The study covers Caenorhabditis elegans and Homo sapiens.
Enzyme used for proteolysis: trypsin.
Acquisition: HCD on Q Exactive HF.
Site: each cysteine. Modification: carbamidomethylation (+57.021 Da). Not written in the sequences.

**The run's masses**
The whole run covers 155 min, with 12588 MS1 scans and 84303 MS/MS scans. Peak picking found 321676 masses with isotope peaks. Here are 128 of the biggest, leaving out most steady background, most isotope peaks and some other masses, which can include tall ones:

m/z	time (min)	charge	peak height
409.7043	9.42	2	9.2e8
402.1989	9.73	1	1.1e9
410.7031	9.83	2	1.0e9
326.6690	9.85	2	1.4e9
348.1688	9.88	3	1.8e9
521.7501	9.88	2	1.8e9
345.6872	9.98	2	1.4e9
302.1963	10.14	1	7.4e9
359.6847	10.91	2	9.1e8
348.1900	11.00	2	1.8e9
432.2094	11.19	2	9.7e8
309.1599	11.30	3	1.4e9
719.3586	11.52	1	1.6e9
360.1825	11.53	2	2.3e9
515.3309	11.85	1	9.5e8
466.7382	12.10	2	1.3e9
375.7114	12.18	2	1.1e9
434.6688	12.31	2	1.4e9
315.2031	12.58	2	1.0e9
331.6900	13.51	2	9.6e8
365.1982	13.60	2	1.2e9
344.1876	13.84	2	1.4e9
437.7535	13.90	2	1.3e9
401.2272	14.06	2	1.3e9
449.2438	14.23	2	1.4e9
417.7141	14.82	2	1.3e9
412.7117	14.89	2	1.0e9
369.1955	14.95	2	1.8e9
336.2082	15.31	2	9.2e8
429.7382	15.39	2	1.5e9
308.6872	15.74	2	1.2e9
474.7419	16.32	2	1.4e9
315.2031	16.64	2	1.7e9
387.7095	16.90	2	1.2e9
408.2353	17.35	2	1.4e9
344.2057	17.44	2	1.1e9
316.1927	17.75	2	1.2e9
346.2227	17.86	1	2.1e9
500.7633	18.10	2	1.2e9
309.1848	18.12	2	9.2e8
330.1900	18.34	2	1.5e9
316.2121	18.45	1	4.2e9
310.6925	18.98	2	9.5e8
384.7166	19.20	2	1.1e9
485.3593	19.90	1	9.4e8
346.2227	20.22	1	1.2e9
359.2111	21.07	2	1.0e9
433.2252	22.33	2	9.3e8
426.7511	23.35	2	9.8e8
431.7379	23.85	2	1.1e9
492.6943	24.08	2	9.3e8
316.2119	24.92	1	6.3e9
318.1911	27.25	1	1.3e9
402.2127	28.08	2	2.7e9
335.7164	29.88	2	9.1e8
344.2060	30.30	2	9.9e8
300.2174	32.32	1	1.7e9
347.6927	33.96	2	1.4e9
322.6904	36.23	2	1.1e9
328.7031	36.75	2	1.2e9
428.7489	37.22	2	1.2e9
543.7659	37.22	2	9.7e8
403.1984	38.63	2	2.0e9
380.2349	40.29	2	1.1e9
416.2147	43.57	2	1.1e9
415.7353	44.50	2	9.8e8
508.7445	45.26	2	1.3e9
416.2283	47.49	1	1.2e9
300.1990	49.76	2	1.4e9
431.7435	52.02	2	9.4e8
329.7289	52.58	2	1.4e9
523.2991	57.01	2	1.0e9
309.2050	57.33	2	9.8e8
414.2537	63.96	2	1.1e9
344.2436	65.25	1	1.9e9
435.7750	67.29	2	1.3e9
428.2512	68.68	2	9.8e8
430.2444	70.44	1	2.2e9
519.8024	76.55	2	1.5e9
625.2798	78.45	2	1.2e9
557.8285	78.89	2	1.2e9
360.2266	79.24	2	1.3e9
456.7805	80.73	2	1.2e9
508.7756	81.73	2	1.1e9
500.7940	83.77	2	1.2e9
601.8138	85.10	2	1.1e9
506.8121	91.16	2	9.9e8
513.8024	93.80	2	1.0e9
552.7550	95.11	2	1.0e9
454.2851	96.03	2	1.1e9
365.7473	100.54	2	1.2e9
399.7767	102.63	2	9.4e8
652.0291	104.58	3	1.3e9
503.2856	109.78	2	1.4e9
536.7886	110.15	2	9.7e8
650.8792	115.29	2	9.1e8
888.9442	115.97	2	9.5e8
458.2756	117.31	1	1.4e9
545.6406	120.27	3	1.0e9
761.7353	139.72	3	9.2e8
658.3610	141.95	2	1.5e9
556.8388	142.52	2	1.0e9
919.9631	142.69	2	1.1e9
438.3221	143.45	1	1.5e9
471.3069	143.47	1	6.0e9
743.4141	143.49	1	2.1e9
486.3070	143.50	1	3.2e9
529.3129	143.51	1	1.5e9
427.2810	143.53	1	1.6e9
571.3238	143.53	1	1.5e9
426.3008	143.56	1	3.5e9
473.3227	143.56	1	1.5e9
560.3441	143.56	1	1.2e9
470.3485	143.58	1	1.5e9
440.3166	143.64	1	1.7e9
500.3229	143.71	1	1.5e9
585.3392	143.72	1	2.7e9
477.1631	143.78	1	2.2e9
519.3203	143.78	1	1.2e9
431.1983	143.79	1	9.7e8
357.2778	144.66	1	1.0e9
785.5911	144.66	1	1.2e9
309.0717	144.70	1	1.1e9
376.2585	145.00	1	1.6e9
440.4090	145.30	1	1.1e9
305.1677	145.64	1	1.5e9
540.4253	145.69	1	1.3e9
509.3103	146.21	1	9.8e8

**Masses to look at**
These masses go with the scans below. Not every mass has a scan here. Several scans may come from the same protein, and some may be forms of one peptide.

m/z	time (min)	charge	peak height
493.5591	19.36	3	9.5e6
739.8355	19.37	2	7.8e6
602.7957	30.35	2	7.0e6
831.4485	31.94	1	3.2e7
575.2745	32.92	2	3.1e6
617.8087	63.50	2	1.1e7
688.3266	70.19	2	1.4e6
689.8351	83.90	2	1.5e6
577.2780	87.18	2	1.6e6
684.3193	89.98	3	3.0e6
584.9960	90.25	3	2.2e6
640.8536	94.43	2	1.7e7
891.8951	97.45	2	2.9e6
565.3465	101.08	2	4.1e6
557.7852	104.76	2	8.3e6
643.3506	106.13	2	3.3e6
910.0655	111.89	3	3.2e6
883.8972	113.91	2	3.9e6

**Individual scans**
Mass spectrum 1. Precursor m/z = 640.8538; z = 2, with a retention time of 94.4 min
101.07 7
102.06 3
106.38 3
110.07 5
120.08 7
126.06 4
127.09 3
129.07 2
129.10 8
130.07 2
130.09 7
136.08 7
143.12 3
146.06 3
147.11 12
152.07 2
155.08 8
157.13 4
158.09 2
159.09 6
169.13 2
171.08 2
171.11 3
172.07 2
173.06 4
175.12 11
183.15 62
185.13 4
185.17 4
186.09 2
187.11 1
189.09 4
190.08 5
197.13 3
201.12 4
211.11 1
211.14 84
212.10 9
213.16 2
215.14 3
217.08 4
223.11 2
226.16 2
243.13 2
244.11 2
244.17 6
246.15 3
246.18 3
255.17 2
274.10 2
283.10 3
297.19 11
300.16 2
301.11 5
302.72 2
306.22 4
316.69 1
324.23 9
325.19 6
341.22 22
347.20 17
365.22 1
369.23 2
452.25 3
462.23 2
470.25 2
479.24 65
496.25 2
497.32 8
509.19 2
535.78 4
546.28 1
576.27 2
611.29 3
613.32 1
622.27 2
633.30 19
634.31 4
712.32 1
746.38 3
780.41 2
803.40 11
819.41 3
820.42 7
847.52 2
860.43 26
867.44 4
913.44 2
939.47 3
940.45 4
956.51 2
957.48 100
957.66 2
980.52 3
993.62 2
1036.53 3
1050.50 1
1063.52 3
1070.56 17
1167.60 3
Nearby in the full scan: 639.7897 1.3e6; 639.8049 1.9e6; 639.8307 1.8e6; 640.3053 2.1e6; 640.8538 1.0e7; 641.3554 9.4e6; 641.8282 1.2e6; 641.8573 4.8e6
Interpretation: LPLPGGIGNDTAR
Match probability: 0.99
Source protein: Major facilitator superfamily (MFS) profile domain-containing protein (mct-6, O17328)
Fragment ions: 175.12 is y1; 246.15 is y2; 347.20 is y3; 462.23 is y4; 576.27 is y5; 633.30 is y6; 746.38 is y7; 803.40 is y8; 860.43 is y9; 957.48 is y10; 479.24 is y10++; 1070.56 is y11; 535.78 is y11++; 1167.60 is y12; 211.14 is b2; 324.23 is b3; 158.09 is y1-NH3; 939.47 is y10-H2O; 940.45 is y10-NH3; 306.22 is b3-H2O; 183.15 is a2; 127.09 is internal PG-CO; 143.12 is internal GI-CO; 155.08 is internal PG; 171.11 is internal GI; 172.07 is internal GN; 189.09 is internal DT-CO; 212.10 is internal PGG; 217.08 is internal DT; 325.19 is internal LPGG; 365.22 is internal PLPG; 496.25 is internal PGGIGN

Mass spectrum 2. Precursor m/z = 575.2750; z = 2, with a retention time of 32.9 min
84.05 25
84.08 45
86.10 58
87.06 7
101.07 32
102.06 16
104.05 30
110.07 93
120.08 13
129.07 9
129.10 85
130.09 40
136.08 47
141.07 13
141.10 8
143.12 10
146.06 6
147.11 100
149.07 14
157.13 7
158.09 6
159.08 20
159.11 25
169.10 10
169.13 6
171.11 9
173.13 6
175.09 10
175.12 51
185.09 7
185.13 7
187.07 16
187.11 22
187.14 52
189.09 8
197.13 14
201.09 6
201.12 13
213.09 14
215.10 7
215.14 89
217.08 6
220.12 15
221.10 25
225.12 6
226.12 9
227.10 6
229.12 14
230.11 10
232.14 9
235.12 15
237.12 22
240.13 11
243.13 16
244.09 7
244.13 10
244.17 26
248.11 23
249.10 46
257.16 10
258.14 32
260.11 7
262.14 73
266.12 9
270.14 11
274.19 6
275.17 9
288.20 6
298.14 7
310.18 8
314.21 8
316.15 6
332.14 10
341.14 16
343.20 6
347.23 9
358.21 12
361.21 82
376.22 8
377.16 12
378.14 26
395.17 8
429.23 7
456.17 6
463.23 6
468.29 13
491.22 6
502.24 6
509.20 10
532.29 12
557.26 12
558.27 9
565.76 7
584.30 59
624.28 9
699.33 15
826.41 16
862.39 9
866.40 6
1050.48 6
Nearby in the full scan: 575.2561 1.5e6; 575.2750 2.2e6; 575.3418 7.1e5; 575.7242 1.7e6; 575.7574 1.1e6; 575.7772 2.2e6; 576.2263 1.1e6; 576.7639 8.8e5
Interpretation: VSTYDPENPK
Match probability: 0.99
Source protein: NADH:flavin oxidoreductase/NADH oxidase N-terminal domain-containing protein (CELE_F17A9.4, O16214)
Fragment ions: 147.11 is y1; 244.17 is y2; 358.21 is y3; 584.30 is y5; 699.33 is y6; 862.39 is y7; 1050.48 is y9; 187.11 is b2; 129.10 is y1-H2O; 130.09 is y1-NH3; 169.10 is b2-H2O; 270.14 is b3-H2O; 159.11 is a2; 84.05 is imm. E-H2O; 84.08 is imm. K-NH3; 87.06 is imm. N; 102.06 is imm. E; 136.08 is imm. Y

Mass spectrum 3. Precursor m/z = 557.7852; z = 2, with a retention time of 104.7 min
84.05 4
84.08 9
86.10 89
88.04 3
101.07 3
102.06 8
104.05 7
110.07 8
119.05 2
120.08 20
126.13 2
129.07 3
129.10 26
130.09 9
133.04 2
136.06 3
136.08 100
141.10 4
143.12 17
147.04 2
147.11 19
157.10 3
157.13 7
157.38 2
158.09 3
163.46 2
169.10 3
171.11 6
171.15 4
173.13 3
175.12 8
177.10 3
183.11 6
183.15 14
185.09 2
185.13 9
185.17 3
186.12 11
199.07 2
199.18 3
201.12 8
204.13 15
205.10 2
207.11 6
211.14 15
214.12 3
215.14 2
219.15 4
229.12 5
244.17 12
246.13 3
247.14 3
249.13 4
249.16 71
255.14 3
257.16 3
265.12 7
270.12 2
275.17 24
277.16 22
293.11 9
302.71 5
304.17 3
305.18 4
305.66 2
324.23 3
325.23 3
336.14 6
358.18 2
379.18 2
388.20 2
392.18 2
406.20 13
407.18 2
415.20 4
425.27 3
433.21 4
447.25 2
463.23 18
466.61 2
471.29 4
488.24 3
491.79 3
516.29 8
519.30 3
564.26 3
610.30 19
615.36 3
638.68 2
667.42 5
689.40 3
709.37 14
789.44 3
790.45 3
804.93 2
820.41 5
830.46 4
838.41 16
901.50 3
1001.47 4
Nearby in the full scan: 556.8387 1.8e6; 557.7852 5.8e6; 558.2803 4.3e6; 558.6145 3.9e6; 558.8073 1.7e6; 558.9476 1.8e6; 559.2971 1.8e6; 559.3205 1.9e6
Interpretation: LYEVFGMAGK
Match probability: 0.99
Source protein: RRM domain-containing protein (sup-46, Q9XVS2)
Fragment ions: 147.11 is y1; 204.13 is y2; 275.17 is y3; 463.23 is y5; 610.30 is y6; 305.66 is y6++; 838.41 is y8; 1001.47 is y9; 277.16 is b2; 129.10 is y1-H2O; 130.09 is y1-NH3; 186.12 is y2-H2O; 257.16 is y3-H2O; 820.41 is y8-H2O; 249.16 is a2; 101.07 is internal AG-CO; 129.07 is internal AG; 177.10 is internal FG-CO; 201.12 is internal EV-CO; 205.10 is internal FG; 219.15 is internal VF-CO; 229.12 is internal EV; 247.14 is internal VF; 265.12 is internal YE-CO; 293.11 is internal YE; 304.17 is internal VFG; 336.14 is internal FGM; 392.18 is internal YEV; 407.18 is internal FGMA; 84.05 is imm. E-H2O; 84.08 is imm. K-NH3; 86.10 is imm. L/I; 102.06 is imm. E; 104.05 is imm. M; 120.08 is imm. F; 136.08 is imm. Y

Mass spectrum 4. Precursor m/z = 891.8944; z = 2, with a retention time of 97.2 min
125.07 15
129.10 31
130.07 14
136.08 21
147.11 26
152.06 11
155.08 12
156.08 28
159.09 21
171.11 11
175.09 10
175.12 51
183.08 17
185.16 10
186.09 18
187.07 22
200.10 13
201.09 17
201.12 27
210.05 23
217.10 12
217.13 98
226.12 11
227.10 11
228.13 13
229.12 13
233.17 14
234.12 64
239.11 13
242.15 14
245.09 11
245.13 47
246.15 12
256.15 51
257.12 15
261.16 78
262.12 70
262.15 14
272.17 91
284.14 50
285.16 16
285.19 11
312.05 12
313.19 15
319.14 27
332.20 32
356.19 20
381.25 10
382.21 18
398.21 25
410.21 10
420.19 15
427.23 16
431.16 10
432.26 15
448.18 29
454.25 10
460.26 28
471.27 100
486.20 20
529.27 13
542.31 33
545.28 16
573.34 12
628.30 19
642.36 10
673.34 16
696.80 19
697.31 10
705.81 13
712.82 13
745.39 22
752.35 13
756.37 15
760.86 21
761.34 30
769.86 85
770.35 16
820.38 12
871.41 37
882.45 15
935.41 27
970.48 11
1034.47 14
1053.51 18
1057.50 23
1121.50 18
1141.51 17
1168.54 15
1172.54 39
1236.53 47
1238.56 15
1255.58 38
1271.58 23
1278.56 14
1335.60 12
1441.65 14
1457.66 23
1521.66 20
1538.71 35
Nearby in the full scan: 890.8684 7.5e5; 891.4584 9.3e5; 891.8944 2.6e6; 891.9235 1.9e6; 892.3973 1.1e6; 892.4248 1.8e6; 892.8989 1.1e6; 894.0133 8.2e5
Interpretation: NFGEVDSVDM[+15.9949]MAPGAAR
Match probability: 0.95
Source protein: RRM domain-containing protein (sup-46, Q9XVS2)
Fragment ions: 175.12 is y1; 246.15 is y2; 471.27 is y5; 542.31 is y6; 673.34 is y7; 820.38 is y8; 935.41 is y9; 1034.47 is y10; 1121.50 is y11; 1236.53 is y12; 1335.60 is y13; 1521.66 is y15; 761.34 is y15++; 262.12 is b2; 319.14 is b3; 448.18 is b4; 454.25 is y5-NH3; 871.41 is y9-CH4SO; 970.48 is y10-CH4SO; 1057.50 is y11-CH4SO; 1172.54 is y12-CH4SO; 1457.66 is y15-CH4SO; 245.09 is b2-NH3; 431.16 is b4-NH3; 234.12 is a2; 420.19 is a4; 200.10 is internal GAA; 226.12 is internal APG

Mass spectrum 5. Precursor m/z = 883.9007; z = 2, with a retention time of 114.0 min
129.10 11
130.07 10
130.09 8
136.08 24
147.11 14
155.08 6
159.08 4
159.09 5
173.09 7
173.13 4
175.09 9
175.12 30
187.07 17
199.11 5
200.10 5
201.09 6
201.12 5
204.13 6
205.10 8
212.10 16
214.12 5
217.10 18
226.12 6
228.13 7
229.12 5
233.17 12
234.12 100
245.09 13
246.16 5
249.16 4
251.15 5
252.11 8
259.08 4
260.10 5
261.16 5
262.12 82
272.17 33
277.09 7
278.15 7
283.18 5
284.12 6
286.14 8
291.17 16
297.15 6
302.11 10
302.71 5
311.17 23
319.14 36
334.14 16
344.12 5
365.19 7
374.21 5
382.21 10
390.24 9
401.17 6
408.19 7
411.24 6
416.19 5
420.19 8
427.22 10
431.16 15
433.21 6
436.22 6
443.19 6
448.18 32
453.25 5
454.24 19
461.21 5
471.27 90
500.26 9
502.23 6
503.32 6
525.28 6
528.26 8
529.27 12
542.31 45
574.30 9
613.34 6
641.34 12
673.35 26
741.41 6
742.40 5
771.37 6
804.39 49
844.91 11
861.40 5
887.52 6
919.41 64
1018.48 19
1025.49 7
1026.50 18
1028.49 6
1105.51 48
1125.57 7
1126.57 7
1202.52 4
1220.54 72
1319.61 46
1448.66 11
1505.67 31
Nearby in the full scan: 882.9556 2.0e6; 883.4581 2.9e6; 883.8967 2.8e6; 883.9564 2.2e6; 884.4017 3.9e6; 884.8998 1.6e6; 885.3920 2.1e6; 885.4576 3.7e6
Relative to scan 4, the neutral mass is about 15.99 Da lighter. Shared peaks include scan 4's b2, b3, b4, y1, y2, y5, y6 and y7. Moved by the same mass: that scan's y8 to 804.39, y9 to 919.41, y10 to 1018.48, y11 to 1105.51, y12 to 1220.54.
Interpretation: NFGEVDSVDMMAPGAAR
Match probability: 0.99
Source protein: RRM domain-containing protein (sup-46, Q9XVS2)
Fragment ions: 175.12 is y1; 246.16 is y2; 374.21 is y4; 471.27 is y5; 542.31 is y6; 673.35 is y7; 804.39 is y8; 919.41 is y9; 1018.48 is y10; 1105.51 is y11; 1220.54 is y12; 1319.61 is y13; 1448.66 is y14; 1505.67 is y15; 262.12 is b2; 319.14 is b3; 448.18 is b4; 454.24 is y5-NH3; 525.28 is y6-NH3; 1202.52 is y12-H2O; 245.09 is b2-NH3; 431.16 is b4-NH3; 234.12 is a2; 420.19 is a4; 155.08 is internal PG; 159.08 is internal GE-CO; 187.07 is internal GE; 200.10 is internal GAA; 201.12 is internal EV-CO; 205.10 is internal FG; 226.12 is internal APG; 229.12 is internal EV; 286.14 is internal GEV; 297.15 is internal APGA; 334.14 is internal FGE; 401.17 is internal GEVD; 433.21 is internal FGEV

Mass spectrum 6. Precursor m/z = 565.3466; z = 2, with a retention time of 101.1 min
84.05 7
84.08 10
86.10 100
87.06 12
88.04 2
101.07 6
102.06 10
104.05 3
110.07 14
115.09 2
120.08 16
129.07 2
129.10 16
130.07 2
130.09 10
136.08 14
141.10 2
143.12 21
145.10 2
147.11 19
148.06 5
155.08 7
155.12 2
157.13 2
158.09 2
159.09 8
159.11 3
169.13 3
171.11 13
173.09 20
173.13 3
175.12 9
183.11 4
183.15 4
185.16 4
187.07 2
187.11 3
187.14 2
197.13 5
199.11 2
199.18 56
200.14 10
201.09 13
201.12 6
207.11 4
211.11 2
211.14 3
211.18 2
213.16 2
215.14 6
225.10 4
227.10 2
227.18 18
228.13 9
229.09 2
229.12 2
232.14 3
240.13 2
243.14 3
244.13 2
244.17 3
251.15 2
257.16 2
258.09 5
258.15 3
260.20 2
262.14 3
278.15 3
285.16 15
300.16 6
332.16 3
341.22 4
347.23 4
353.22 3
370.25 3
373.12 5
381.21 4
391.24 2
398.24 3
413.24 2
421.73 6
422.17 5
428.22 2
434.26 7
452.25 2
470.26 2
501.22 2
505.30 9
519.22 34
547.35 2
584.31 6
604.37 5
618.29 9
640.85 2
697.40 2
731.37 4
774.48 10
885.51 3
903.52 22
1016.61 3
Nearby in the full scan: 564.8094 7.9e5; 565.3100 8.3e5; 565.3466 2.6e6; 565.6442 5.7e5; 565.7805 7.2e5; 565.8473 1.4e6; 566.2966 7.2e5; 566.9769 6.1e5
Interpretation: IIEGLVASSIK
Match probability: 0.99
Source protein: NADH:flavin oxidoreductase/NADH oxidase N-terminal domain-containing protein (CELE_F17A9.4, O16214)
Fragment ions: 147.11 is y1; 260.20 is y2; 347.23 is y3; 434.26 is y4; 505.30 is y5; 604.37 is y6; 774.48 is y8; 903.52 is y9; 1016.61 is y10; 227.18 is b2; 413.24 is b4; 129.10 is y1-H2O; 130.09 is y1-NH3; 885.51 is y9-H2O; 199.18 is a2; 240.13 is internal VAS-H2O; 258.15 is internal VAS; 341.22 is internal GLVA; 84.05 is imm. E-H2O; 84.08 is imm. K-NH3; 86.10 is imm. L/I; 102.06 is imm. E

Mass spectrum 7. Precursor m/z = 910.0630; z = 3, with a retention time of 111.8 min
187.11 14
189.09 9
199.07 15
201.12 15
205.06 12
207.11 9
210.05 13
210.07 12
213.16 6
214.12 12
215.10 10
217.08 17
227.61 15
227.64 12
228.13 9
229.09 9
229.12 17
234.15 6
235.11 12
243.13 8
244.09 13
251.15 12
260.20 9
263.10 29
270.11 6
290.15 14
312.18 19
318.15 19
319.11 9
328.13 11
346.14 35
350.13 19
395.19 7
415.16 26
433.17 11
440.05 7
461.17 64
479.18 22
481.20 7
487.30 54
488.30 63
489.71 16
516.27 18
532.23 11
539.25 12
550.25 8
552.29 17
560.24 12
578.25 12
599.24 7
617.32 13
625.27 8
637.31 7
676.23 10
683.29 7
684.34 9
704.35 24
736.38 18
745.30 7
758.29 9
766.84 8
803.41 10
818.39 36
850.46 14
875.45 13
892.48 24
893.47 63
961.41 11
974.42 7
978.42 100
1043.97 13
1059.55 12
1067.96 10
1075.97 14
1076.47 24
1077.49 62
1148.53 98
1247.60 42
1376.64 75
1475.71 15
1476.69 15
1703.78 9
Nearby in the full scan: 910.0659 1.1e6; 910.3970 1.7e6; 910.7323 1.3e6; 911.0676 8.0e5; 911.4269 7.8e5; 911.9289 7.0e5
Interpretation: ESFDVGM[+15.9949]NENNVEVAVCNSTGFHR
Match probability: 0.99
Source protein: Proteasome subunit alpha type-2 (pas-2, Q27488)
Fragment ions: 312.18 is y2; 516.27 is y4; 704.35 is y6; 818.39 is y7; 978.42 is y8; 489.71 is y8++; 1077.49 is y9; 539.25 is y9++; 1148.53 is y10; 1247.60 is y11; 1376.64 is y12; 1475.71 is y13; 1075.97 is y19++; 217.08 is b2; 479.18 is b4; 578.25 is b5; 481.20 is y8-NH3++; 1043.97 is y19-CH4SO++; 199.07 is b2-H2O; 346.14 is b3-H2O; 461.17 is b4-H2O; 560.24 is b5-H2O; 189.09 is a2; 550.25 is a5; 187.11 is internal DV-CO; 201.12 is internal VE-CO; 205.06 is internal GM[+15.9949]; 207.11 is internal SF-CO; 214.12 is internal NV; 215.10 is internal DV; 229.09 is internal NN; 229.12 is internal VE; 235.11 is internal SF; 244.09 is internal NE; 263.10 is internal FD; 319.11 is internal GM[+15.9949]N; 350.13 is internal SFD; 1076.47 is y19++ iso1

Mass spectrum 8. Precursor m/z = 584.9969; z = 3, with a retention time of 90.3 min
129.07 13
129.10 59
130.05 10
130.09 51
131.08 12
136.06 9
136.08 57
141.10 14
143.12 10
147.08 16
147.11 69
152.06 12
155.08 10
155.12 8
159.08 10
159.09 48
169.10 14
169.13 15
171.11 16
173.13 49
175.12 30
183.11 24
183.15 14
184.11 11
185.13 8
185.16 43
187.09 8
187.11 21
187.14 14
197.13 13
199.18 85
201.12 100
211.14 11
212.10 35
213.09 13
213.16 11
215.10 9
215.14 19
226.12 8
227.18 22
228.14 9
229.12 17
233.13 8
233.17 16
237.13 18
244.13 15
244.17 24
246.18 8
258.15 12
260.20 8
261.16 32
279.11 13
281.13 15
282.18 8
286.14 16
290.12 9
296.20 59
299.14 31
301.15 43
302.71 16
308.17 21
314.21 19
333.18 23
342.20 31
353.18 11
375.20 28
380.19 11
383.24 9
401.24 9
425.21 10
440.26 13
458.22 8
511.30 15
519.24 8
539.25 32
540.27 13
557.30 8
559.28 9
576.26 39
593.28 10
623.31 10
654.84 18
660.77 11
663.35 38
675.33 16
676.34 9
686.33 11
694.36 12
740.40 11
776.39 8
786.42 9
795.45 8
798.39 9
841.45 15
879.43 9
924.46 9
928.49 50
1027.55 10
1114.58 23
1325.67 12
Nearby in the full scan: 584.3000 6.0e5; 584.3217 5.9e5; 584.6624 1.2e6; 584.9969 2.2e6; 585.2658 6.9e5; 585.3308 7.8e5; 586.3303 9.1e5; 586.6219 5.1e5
Interpretation: ISLIPNSVSTTQAGHVK via the M+1 peak
Match probability: 0.99
Source protein: Inositol 1,4,5-trisphosphate receptor itr-1 (itr-1, Q9Y0A1)
Fragment ions: 147.11 is y1; 246.18 is y2; 383.24 is y3; 440.26 is y4; 511.30 is y5; 740.40 is y7; 841.45 is y8; 928.49 is y9; 1027.55 is y10; 1114.58 is y11; 1325.67 is y13; 663.35 is y13++; 201.12 is b2; 314.21 is b3; 129.10 is y1-H2O; 130.09 is y1-NH3; 654.84 is y13-NH3++; 183.11 is b2-H2O; 296.20 is b3-H2O; 173.13 is a2; 281.13 is internal PNS-H2O; 299.14 is internal PNS; 301.15 is internal NSV

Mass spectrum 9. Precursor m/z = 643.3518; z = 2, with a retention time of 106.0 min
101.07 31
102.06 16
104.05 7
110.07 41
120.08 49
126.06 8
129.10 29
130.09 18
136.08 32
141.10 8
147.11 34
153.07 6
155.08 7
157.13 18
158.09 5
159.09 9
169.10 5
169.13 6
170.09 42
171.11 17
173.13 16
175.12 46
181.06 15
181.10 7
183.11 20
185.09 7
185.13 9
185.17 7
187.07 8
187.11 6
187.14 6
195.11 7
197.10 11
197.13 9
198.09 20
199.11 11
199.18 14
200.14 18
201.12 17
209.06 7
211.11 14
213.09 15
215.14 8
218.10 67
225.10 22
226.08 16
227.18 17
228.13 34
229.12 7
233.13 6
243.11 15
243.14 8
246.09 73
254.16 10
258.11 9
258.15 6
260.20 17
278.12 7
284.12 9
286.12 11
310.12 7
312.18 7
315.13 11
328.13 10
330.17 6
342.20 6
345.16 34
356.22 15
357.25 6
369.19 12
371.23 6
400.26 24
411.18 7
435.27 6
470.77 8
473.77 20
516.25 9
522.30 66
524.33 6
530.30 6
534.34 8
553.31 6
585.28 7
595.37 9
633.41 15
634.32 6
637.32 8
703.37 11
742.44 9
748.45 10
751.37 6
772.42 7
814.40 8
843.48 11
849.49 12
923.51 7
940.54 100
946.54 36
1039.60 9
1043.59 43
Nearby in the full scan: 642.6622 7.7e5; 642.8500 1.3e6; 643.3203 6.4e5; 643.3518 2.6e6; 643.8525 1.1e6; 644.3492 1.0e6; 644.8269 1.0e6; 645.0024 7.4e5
Interpretation: QNPPTDVVFLR
Match probability: 0.99
Source protein: Inositol 1,4,5-trisphosphate receptor itr-1 (itr-1, Q9Y0A1)
Fragment ions: 175.12 is y1; 435.27 is y3; 534.34 is y4; 633.41 is y5; 849.49 is y7; 946.54 is y8; 473.77 is y8++; 1043.59 is y9; 522.30 is y9++; 243.11 is b2; 158.09 is y1-NH3; 225.10 is b2-H2O; 226.08 is b2-NH3; 101.07 is a1; 120.08 is imm. F

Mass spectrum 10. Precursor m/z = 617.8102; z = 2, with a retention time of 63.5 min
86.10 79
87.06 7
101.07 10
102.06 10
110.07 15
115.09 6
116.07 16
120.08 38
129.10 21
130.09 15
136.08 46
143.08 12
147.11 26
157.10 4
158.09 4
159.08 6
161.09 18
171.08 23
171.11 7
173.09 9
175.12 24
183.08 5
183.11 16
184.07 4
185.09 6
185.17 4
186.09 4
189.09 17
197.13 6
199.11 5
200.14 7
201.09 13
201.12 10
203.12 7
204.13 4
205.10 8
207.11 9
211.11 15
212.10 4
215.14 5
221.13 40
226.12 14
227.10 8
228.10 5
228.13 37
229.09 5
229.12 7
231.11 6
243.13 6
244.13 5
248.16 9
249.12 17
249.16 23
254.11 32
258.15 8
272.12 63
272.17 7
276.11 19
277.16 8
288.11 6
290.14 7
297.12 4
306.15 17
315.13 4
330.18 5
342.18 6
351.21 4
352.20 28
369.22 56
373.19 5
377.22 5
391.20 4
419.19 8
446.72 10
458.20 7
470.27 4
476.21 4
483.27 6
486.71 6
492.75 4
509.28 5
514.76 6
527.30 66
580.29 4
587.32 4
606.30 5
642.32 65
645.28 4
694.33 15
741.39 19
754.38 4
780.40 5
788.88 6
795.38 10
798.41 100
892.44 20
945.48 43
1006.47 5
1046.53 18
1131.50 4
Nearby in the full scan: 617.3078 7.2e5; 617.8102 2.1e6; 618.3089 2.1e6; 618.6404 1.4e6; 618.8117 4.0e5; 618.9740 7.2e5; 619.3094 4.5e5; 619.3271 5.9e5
Interpretation: STTFGVDGTPPR
Match probability: 0.99
Source protein: Transmembrane protein (CELE_R03H10.2, Q9GYM4)
Fragment ions: 175.12 is y1; 272.17 is y2; 369.22 is y3; 470.27 is y4; 527.30 is y5; 642.32 is y6; 741.39 is y7; 798.41 is y8; 945.48 is y9; 1046.53 is y10; 189.09 is b2; 290.14 is b3; 158.09 is y1-NH3; 351.21 is y3-H2O; 352.20 is y3-NH3; 509.28 is y5-H2O; 780.40 is y8-H2O; 391.20 is y8-NH3++; 514.76 is y10-H2O++; 171.08 is b2-H2O; 272.12 is b3-H2O; 419.19 is b4-H2O; 476.21 is b5-H2O; 161.09 is a2; 129.10 is internal GV-CO; 157.10 is internal GV; 159.08 is internal GT; 171.11 is internal TP-CO; 199.11 is internal TP; 205.10 is internal FG; 221.13 is internal TF-CO; 231.11 is internal TF-H2O; 249.12 is internal TF; 306.15 is internal TFG; 120.08 is imm. F

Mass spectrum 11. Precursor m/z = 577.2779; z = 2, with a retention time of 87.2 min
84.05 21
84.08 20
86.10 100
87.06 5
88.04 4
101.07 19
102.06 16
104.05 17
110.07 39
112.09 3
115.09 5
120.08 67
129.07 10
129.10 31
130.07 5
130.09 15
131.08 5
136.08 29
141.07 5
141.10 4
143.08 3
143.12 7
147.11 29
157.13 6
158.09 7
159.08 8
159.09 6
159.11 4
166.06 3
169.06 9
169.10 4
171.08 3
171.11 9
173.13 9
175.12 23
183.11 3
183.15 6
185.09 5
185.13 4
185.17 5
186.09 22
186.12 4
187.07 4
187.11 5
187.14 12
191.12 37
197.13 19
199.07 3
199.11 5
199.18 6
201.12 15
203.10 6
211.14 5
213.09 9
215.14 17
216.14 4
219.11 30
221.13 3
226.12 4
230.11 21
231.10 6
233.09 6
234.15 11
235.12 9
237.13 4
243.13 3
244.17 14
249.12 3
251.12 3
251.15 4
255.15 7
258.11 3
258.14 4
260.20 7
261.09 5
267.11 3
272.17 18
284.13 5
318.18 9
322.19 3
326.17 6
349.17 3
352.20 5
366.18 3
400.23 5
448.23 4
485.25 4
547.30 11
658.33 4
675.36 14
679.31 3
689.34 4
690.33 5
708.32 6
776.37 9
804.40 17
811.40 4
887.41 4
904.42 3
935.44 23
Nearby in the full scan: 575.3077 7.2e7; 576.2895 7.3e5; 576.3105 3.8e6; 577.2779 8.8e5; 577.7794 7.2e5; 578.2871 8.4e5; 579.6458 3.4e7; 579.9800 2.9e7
Interpretation: AFMEQFQPR
Match probability: 0.99
Source protein: Inositol 1,4,5-trisphosphate receptor itr-1 (itr-1, Q9Y0A1)
Fragment ions: 175.12 is y1; 272.17 is y2; 400.23 is y3; 547.30 is y4; 675.36 is y5; 804.40 is y6; 935.44 is y7; 219.11 is b2; 158.09 is y1-NH3; 255.15 is y2-NH3; 658.33 is y5-NH3; 191.12 is a2; 84.05 is imm. E-H2O; 101.07 is imm. Q; 102.06 is imm. E; 104.05 is imm. M; 112.09 is imm. R-NH3; 120.08 is imm. F

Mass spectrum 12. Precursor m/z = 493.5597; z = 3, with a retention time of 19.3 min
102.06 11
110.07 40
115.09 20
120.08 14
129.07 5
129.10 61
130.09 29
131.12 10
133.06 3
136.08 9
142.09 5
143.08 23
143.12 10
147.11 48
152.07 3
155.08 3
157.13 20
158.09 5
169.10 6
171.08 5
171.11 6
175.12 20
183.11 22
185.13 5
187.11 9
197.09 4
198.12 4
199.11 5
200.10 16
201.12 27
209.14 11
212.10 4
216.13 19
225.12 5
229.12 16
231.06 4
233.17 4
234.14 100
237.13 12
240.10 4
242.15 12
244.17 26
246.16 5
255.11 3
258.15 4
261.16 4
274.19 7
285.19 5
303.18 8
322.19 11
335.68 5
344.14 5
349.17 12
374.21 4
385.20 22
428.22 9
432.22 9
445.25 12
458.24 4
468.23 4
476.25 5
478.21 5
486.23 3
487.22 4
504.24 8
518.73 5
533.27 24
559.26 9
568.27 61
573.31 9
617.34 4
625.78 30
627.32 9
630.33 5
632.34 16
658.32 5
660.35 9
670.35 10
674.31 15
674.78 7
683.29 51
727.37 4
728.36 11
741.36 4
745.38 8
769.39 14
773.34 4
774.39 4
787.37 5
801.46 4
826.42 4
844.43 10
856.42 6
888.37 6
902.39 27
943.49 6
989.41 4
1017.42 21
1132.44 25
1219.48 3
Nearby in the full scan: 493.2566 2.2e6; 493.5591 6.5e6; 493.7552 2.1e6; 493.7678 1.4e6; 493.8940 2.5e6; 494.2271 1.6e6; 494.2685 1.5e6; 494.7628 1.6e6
Interpretation: LDDVREGSEEDSK
Match probability: 0.99
Source protein: Major facilitator superfamily (MFS) profile domain-containing protein (mct-6, O17328)
Fragment ions: 147.11 is y1; 234.14 is y2; 349.17 is y3; 478.21 is y4; 518.73 is y9++; 568.27 is y10++; 625.78 is y11++; 683.29 is y12++; 229.12 is b2; 344.14 is b3; 728.36 is b6; 129.10 is y1-H2O; 130.09 is y1-NH3; 216.13 is y2-H2O; 559.26 is y10-H2O++; 674.78 is y12-NH3++; 201.12 is a2; 486.23 is internal DDVR; 102.06 is imm. E

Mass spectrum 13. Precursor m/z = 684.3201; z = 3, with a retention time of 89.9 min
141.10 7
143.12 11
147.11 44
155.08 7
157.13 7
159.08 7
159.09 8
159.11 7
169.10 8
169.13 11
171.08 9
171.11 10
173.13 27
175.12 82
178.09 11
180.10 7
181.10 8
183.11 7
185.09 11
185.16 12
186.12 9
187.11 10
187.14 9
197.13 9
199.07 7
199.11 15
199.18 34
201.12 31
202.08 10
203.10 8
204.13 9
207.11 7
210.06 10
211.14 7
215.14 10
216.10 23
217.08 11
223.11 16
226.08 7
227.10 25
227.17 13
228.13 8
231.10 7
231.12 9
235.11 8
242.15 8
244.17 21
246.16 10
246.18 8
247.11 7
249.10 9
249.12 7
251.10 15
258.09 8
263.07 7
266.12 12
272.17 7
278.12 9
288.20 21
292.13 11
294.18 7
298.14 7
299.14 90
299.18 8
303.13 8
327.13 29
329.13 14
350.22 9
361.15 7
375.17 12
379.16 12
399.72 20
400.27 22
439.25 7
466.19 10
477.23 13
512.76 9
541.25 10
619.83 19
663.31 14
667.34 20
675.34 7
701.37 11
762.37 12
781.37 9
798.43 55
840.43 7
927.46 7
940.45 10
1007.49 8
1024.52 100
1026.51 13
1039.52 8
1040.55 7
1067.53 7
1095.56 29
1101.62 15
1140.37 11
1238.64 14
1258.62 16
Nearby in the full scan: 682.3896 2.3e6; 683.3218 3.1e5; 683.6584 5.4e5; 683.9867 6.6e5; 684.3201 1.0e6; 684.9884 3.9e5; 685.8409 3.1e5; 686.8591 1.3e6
Interpretation: YYYSSQYAPEPWDRPK via the M+1 peak
Match probability: 0.99
Source protein: US6 (CELE_F46C8.3, Q9GYP5)
Fragment ions: 147.11 is y1; 244.17 is y2; 400.27 is y3; 701.37 is y5; 798.43 is y6; 399.72 is y6++; 1024.52 is y8; 512.76 is y8++; 1095.56 is y9; 1258.62 is y10; 327.13 is b2; 1007.49 is y8-NH3; 299.14 is a2; 298.14 is internal APE; 303.13 is internal SSQ; 361.15 is internal SQY-H2O; 379.16 is internal SQY; 466.19 is internal YSSQ; 159.09 is imm. W

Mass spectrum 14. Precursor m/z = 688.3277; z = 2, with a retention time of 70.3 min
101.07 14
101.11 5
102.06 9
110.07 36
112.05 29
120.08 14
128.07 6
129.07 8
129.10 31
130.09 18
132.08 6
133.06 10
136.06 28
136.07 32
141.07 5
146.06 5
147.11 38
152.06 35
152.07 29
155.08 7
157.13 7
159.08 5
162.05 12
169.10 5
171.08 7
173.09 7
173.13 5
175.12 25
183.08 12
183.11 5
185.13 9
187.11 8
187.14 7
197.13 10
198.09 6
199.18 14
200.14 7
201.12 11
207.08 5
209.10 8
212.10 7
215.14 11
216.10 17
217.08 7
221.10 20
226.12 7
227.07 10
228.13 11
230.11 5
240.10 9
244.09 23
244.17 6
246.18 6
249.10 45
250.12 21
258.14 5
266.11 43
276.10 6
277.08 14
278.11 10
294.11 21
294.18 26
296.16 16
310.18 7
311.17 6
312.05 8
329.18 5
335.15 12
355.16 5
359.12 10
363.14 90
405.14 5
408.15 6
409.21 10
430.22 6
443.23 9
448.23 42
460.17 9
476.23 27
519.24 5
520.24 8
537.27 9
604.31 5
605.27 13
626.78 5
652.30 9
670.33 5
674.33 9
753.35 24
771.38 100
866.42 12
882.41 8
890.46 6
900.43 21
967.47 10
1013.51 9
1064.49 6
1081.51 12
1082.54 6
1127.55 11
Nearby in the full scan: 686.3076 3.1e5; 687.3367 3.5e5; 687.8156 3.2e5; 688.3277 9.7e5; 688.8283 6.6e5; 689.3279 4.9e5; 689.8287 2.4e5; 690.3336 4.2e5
Interpretation: [-17.0265]-QHNIEPPLCER
Match probability: 0.99
Source protein: RRM domain-containing protein (sup-46, Q9XVS2)
Fragment ions: 175.12 is y1; 674.33 is y5; 771.38 is y6; 900.43 is y7; 1013.51 is y8; 1127.55 is y9; 249.10 is b2; 363.14 is b3; 476.23 is b4; 605.27 is b5; 882.41 is y7-H2O; 221.10 is a2; 335.15 is a3; 448.23 is a4; 101.07 is imm. Q; 102.06 is imm. E; 110.07 is imm. H

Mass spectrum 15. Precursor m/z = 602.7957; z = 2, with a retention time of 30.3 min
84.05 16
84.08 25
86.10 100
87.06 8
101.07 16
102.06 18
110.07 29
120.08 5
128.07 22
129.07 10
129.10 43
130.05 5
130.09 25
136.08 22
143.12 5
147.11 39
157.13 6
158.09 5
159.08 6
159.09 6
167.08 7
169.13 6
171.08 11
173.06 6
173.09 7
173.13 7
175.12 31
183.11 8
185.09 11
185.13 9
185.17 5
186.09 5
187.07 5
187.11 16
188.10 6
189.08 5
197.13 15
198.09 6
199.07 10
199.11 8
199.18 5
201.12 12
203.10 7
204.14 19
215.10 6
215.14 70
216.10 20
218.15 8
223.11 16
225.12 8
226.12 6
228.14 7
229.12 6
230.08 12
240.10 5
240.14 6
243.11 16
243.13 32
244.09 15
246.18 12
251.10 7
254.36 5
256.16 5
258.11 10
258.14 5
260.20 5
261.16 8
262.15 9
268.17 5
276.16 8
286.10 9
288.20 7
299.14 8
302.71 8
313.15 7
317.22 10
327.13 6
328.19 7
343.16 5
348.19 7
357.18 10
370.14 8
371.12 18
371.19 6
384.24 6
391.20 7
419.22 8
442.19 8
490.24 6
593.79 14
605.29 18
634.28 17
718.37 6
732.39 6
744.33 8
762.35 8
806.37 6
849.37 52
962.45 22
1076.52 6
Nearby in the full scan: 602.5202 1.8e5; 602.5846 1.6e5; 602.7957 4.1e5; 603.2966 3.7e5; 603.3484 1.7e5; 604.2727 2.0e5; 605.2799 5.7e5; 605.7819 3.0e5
Interpretation: EIISQNEESR
Match probability: 0.98
Source protein: Inositol 1,4,5-trisphosphate receptor itr-1 (itr-1, Q9Y0A1)
Fragment ions: 175.12 is y1; 262.15 is y2; 391.20 is y3; 634.28 is y5; 762.35 is y6; 849.37 is y7; 962.45 is y8; 243.13 is b2; 158.09 is y1-NH3; 744.33 is y6-H2O; 225.12 is b2-H2O; 102.06 is a1; 215.14 is a2; 593.79 is precursor-H2O++; 84.05 is imm. E-H2O; 86.10 is imm. L/I; 87.06 is imm. N; 101.07 is imm. Q

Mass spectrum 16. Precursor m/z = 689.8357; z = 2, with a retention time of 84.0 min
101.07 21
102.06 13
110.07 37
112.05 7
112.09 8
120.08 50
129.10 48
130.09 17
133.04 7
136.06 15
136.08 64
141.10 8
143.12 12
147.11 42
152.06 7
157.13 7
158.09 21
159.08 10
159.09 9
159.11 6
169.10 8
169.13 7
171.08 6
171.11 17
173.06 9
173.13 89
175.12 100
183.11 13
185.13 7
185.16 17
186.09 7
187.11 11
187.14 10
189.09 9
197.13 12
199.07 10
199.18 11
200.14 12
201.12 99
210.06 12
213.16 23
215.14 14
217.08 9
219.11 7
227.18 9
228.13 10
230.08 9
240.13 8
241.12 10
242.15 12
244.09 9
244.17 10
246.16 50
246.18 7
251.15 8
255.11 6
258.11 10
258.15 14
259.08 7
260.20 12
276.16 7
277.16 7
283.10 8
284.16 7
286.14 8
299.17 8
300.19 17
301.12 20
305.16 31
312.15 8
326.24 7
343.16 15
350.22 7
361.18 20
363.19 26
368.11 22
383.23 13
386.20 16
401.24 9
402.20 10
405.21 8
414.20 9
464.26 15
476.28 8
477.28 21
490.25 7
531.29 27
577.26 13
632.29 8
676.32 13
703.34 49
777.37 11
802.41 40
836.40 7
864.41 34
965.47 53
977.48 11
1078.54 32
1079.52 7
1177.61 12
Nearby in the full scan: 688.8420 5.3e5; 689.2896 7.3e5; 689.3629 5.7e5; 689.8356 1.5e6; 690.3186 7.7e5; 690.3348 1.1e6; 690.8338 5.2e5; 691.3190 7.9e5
Interpretation: GDAGLYVGDIQDR
Match probability: 0.99
Source protein: DiSHevelled related (dsh-2, Q18239)
Fragment ions: 175.12 is y1; 531.29 is y4; 703.34 is y6; 802.41 is y7; 965.47 is y8; 1078.54 is y9; 173.06 is b2; 244.09 is b3; 301.12 is b4; 414.20 is b5; 577.26 is b6; 676.32 is b7; 158.09 is y1-NH3; 343.16 is y6-H2O++; 283.10 is b4-H2O; 386.20 is a5; 242.15 is internal AGL; 286.14 is internal GDI; 405.21 is internal AGLY; 101.07 is imm. Q; 112.09 is imm. R-NH3; 136.08 is imm. Y
Probably mixed in: TVVTLSTVTDDAR (2+, m/z 689.37): 201.12 is b2; 246.16 is y2; 300.19 is b3; 361.18 is y3; 401.24 is b4; 777.37 is y7; 1177.61 is y11

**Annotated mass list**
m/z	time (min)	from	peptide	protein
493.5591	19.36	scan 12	LDDVREGSEEDSK	mct-6
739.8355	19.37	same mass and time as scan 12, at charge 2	LDDVREGSEEDSK	mct-6
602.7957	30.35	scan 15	EIISQNEESR	itr-1
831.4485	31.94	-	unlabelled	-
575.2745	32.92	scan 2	VSTYDPENPK	NADH:flavin oxidoreductase/NADH oxidase N-terminal domain-containing protein (O16214)
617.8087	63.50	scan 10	STTFGVDGTPPR	Transmembrane protein (Q9GYM4)
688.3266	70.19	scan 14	[-17.0265]-QHNIEPPLCER	sup-46
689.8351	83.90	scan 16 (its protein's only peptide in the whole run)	GDAGLYVGDIQDR	dsh-2 (rests on one peptide)
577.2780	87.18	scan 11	AFMEQFQPR	itr-1
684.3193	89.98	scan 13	YYYSSQYAPEPWDRPK via the M+1 peak	US6 (Q9GYP5)
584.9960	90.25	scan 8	ISLIPNSVSTTQAGHVK via the M+1 peak	itr-1
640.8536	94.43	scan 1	LPLPGGIGNDTAR	mct-6
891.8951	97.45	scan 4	NFGEVDSVDM[+15.9949]MAPGAAR	sup-46
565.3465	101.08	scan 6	IIEGLVASSIK	NADH:flavin oxidoreductase/NADH oxidase N-terminal domain-containing protein (O16214)
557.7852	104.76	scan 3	LYEVFGMAGK	sup-46
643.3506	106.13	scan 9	QNPPTDVVFLR	itr-1
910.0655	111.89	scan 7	ESFDVGM[+15.9949]NENNVEVAVCNSTGFHR	pas-2
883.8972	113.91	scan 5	NFGEVDSVDMMAPGAAR	sup-46

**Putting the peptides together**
- Scans 1 and 12: 2 peptides of Major facilitator superfamily (MFS) profile domain-containing protein (mct-6, O17328). These scans cover residues 340-352 and 453-465 of its 594 residues.
- Scans 2 and 6: 2 peptides of NADH:flavin oxidoreductase/NADH oxidase N-terminal domain-containing protein (CELE_F17A9.4, O16214). These scans cover residues 42-51 and 363-373 of its 457 residues.
- Scans 3, 4, 5 and 14: 3 peptides of RRM domain-containing protein (sup-46, Q9XVS2). These scans cover residues 179-189, 204-213 and 407-423 of its 454 residues.
- Scans 8, 9, 11 and 15: 4 peptides of Inositol 1,4,5-trisphosphate receptor itr-1 (itr-1, Q9Y0A1). These scans cover residues 262-278, 347-357 and 2874-2892 of its 2892 residues.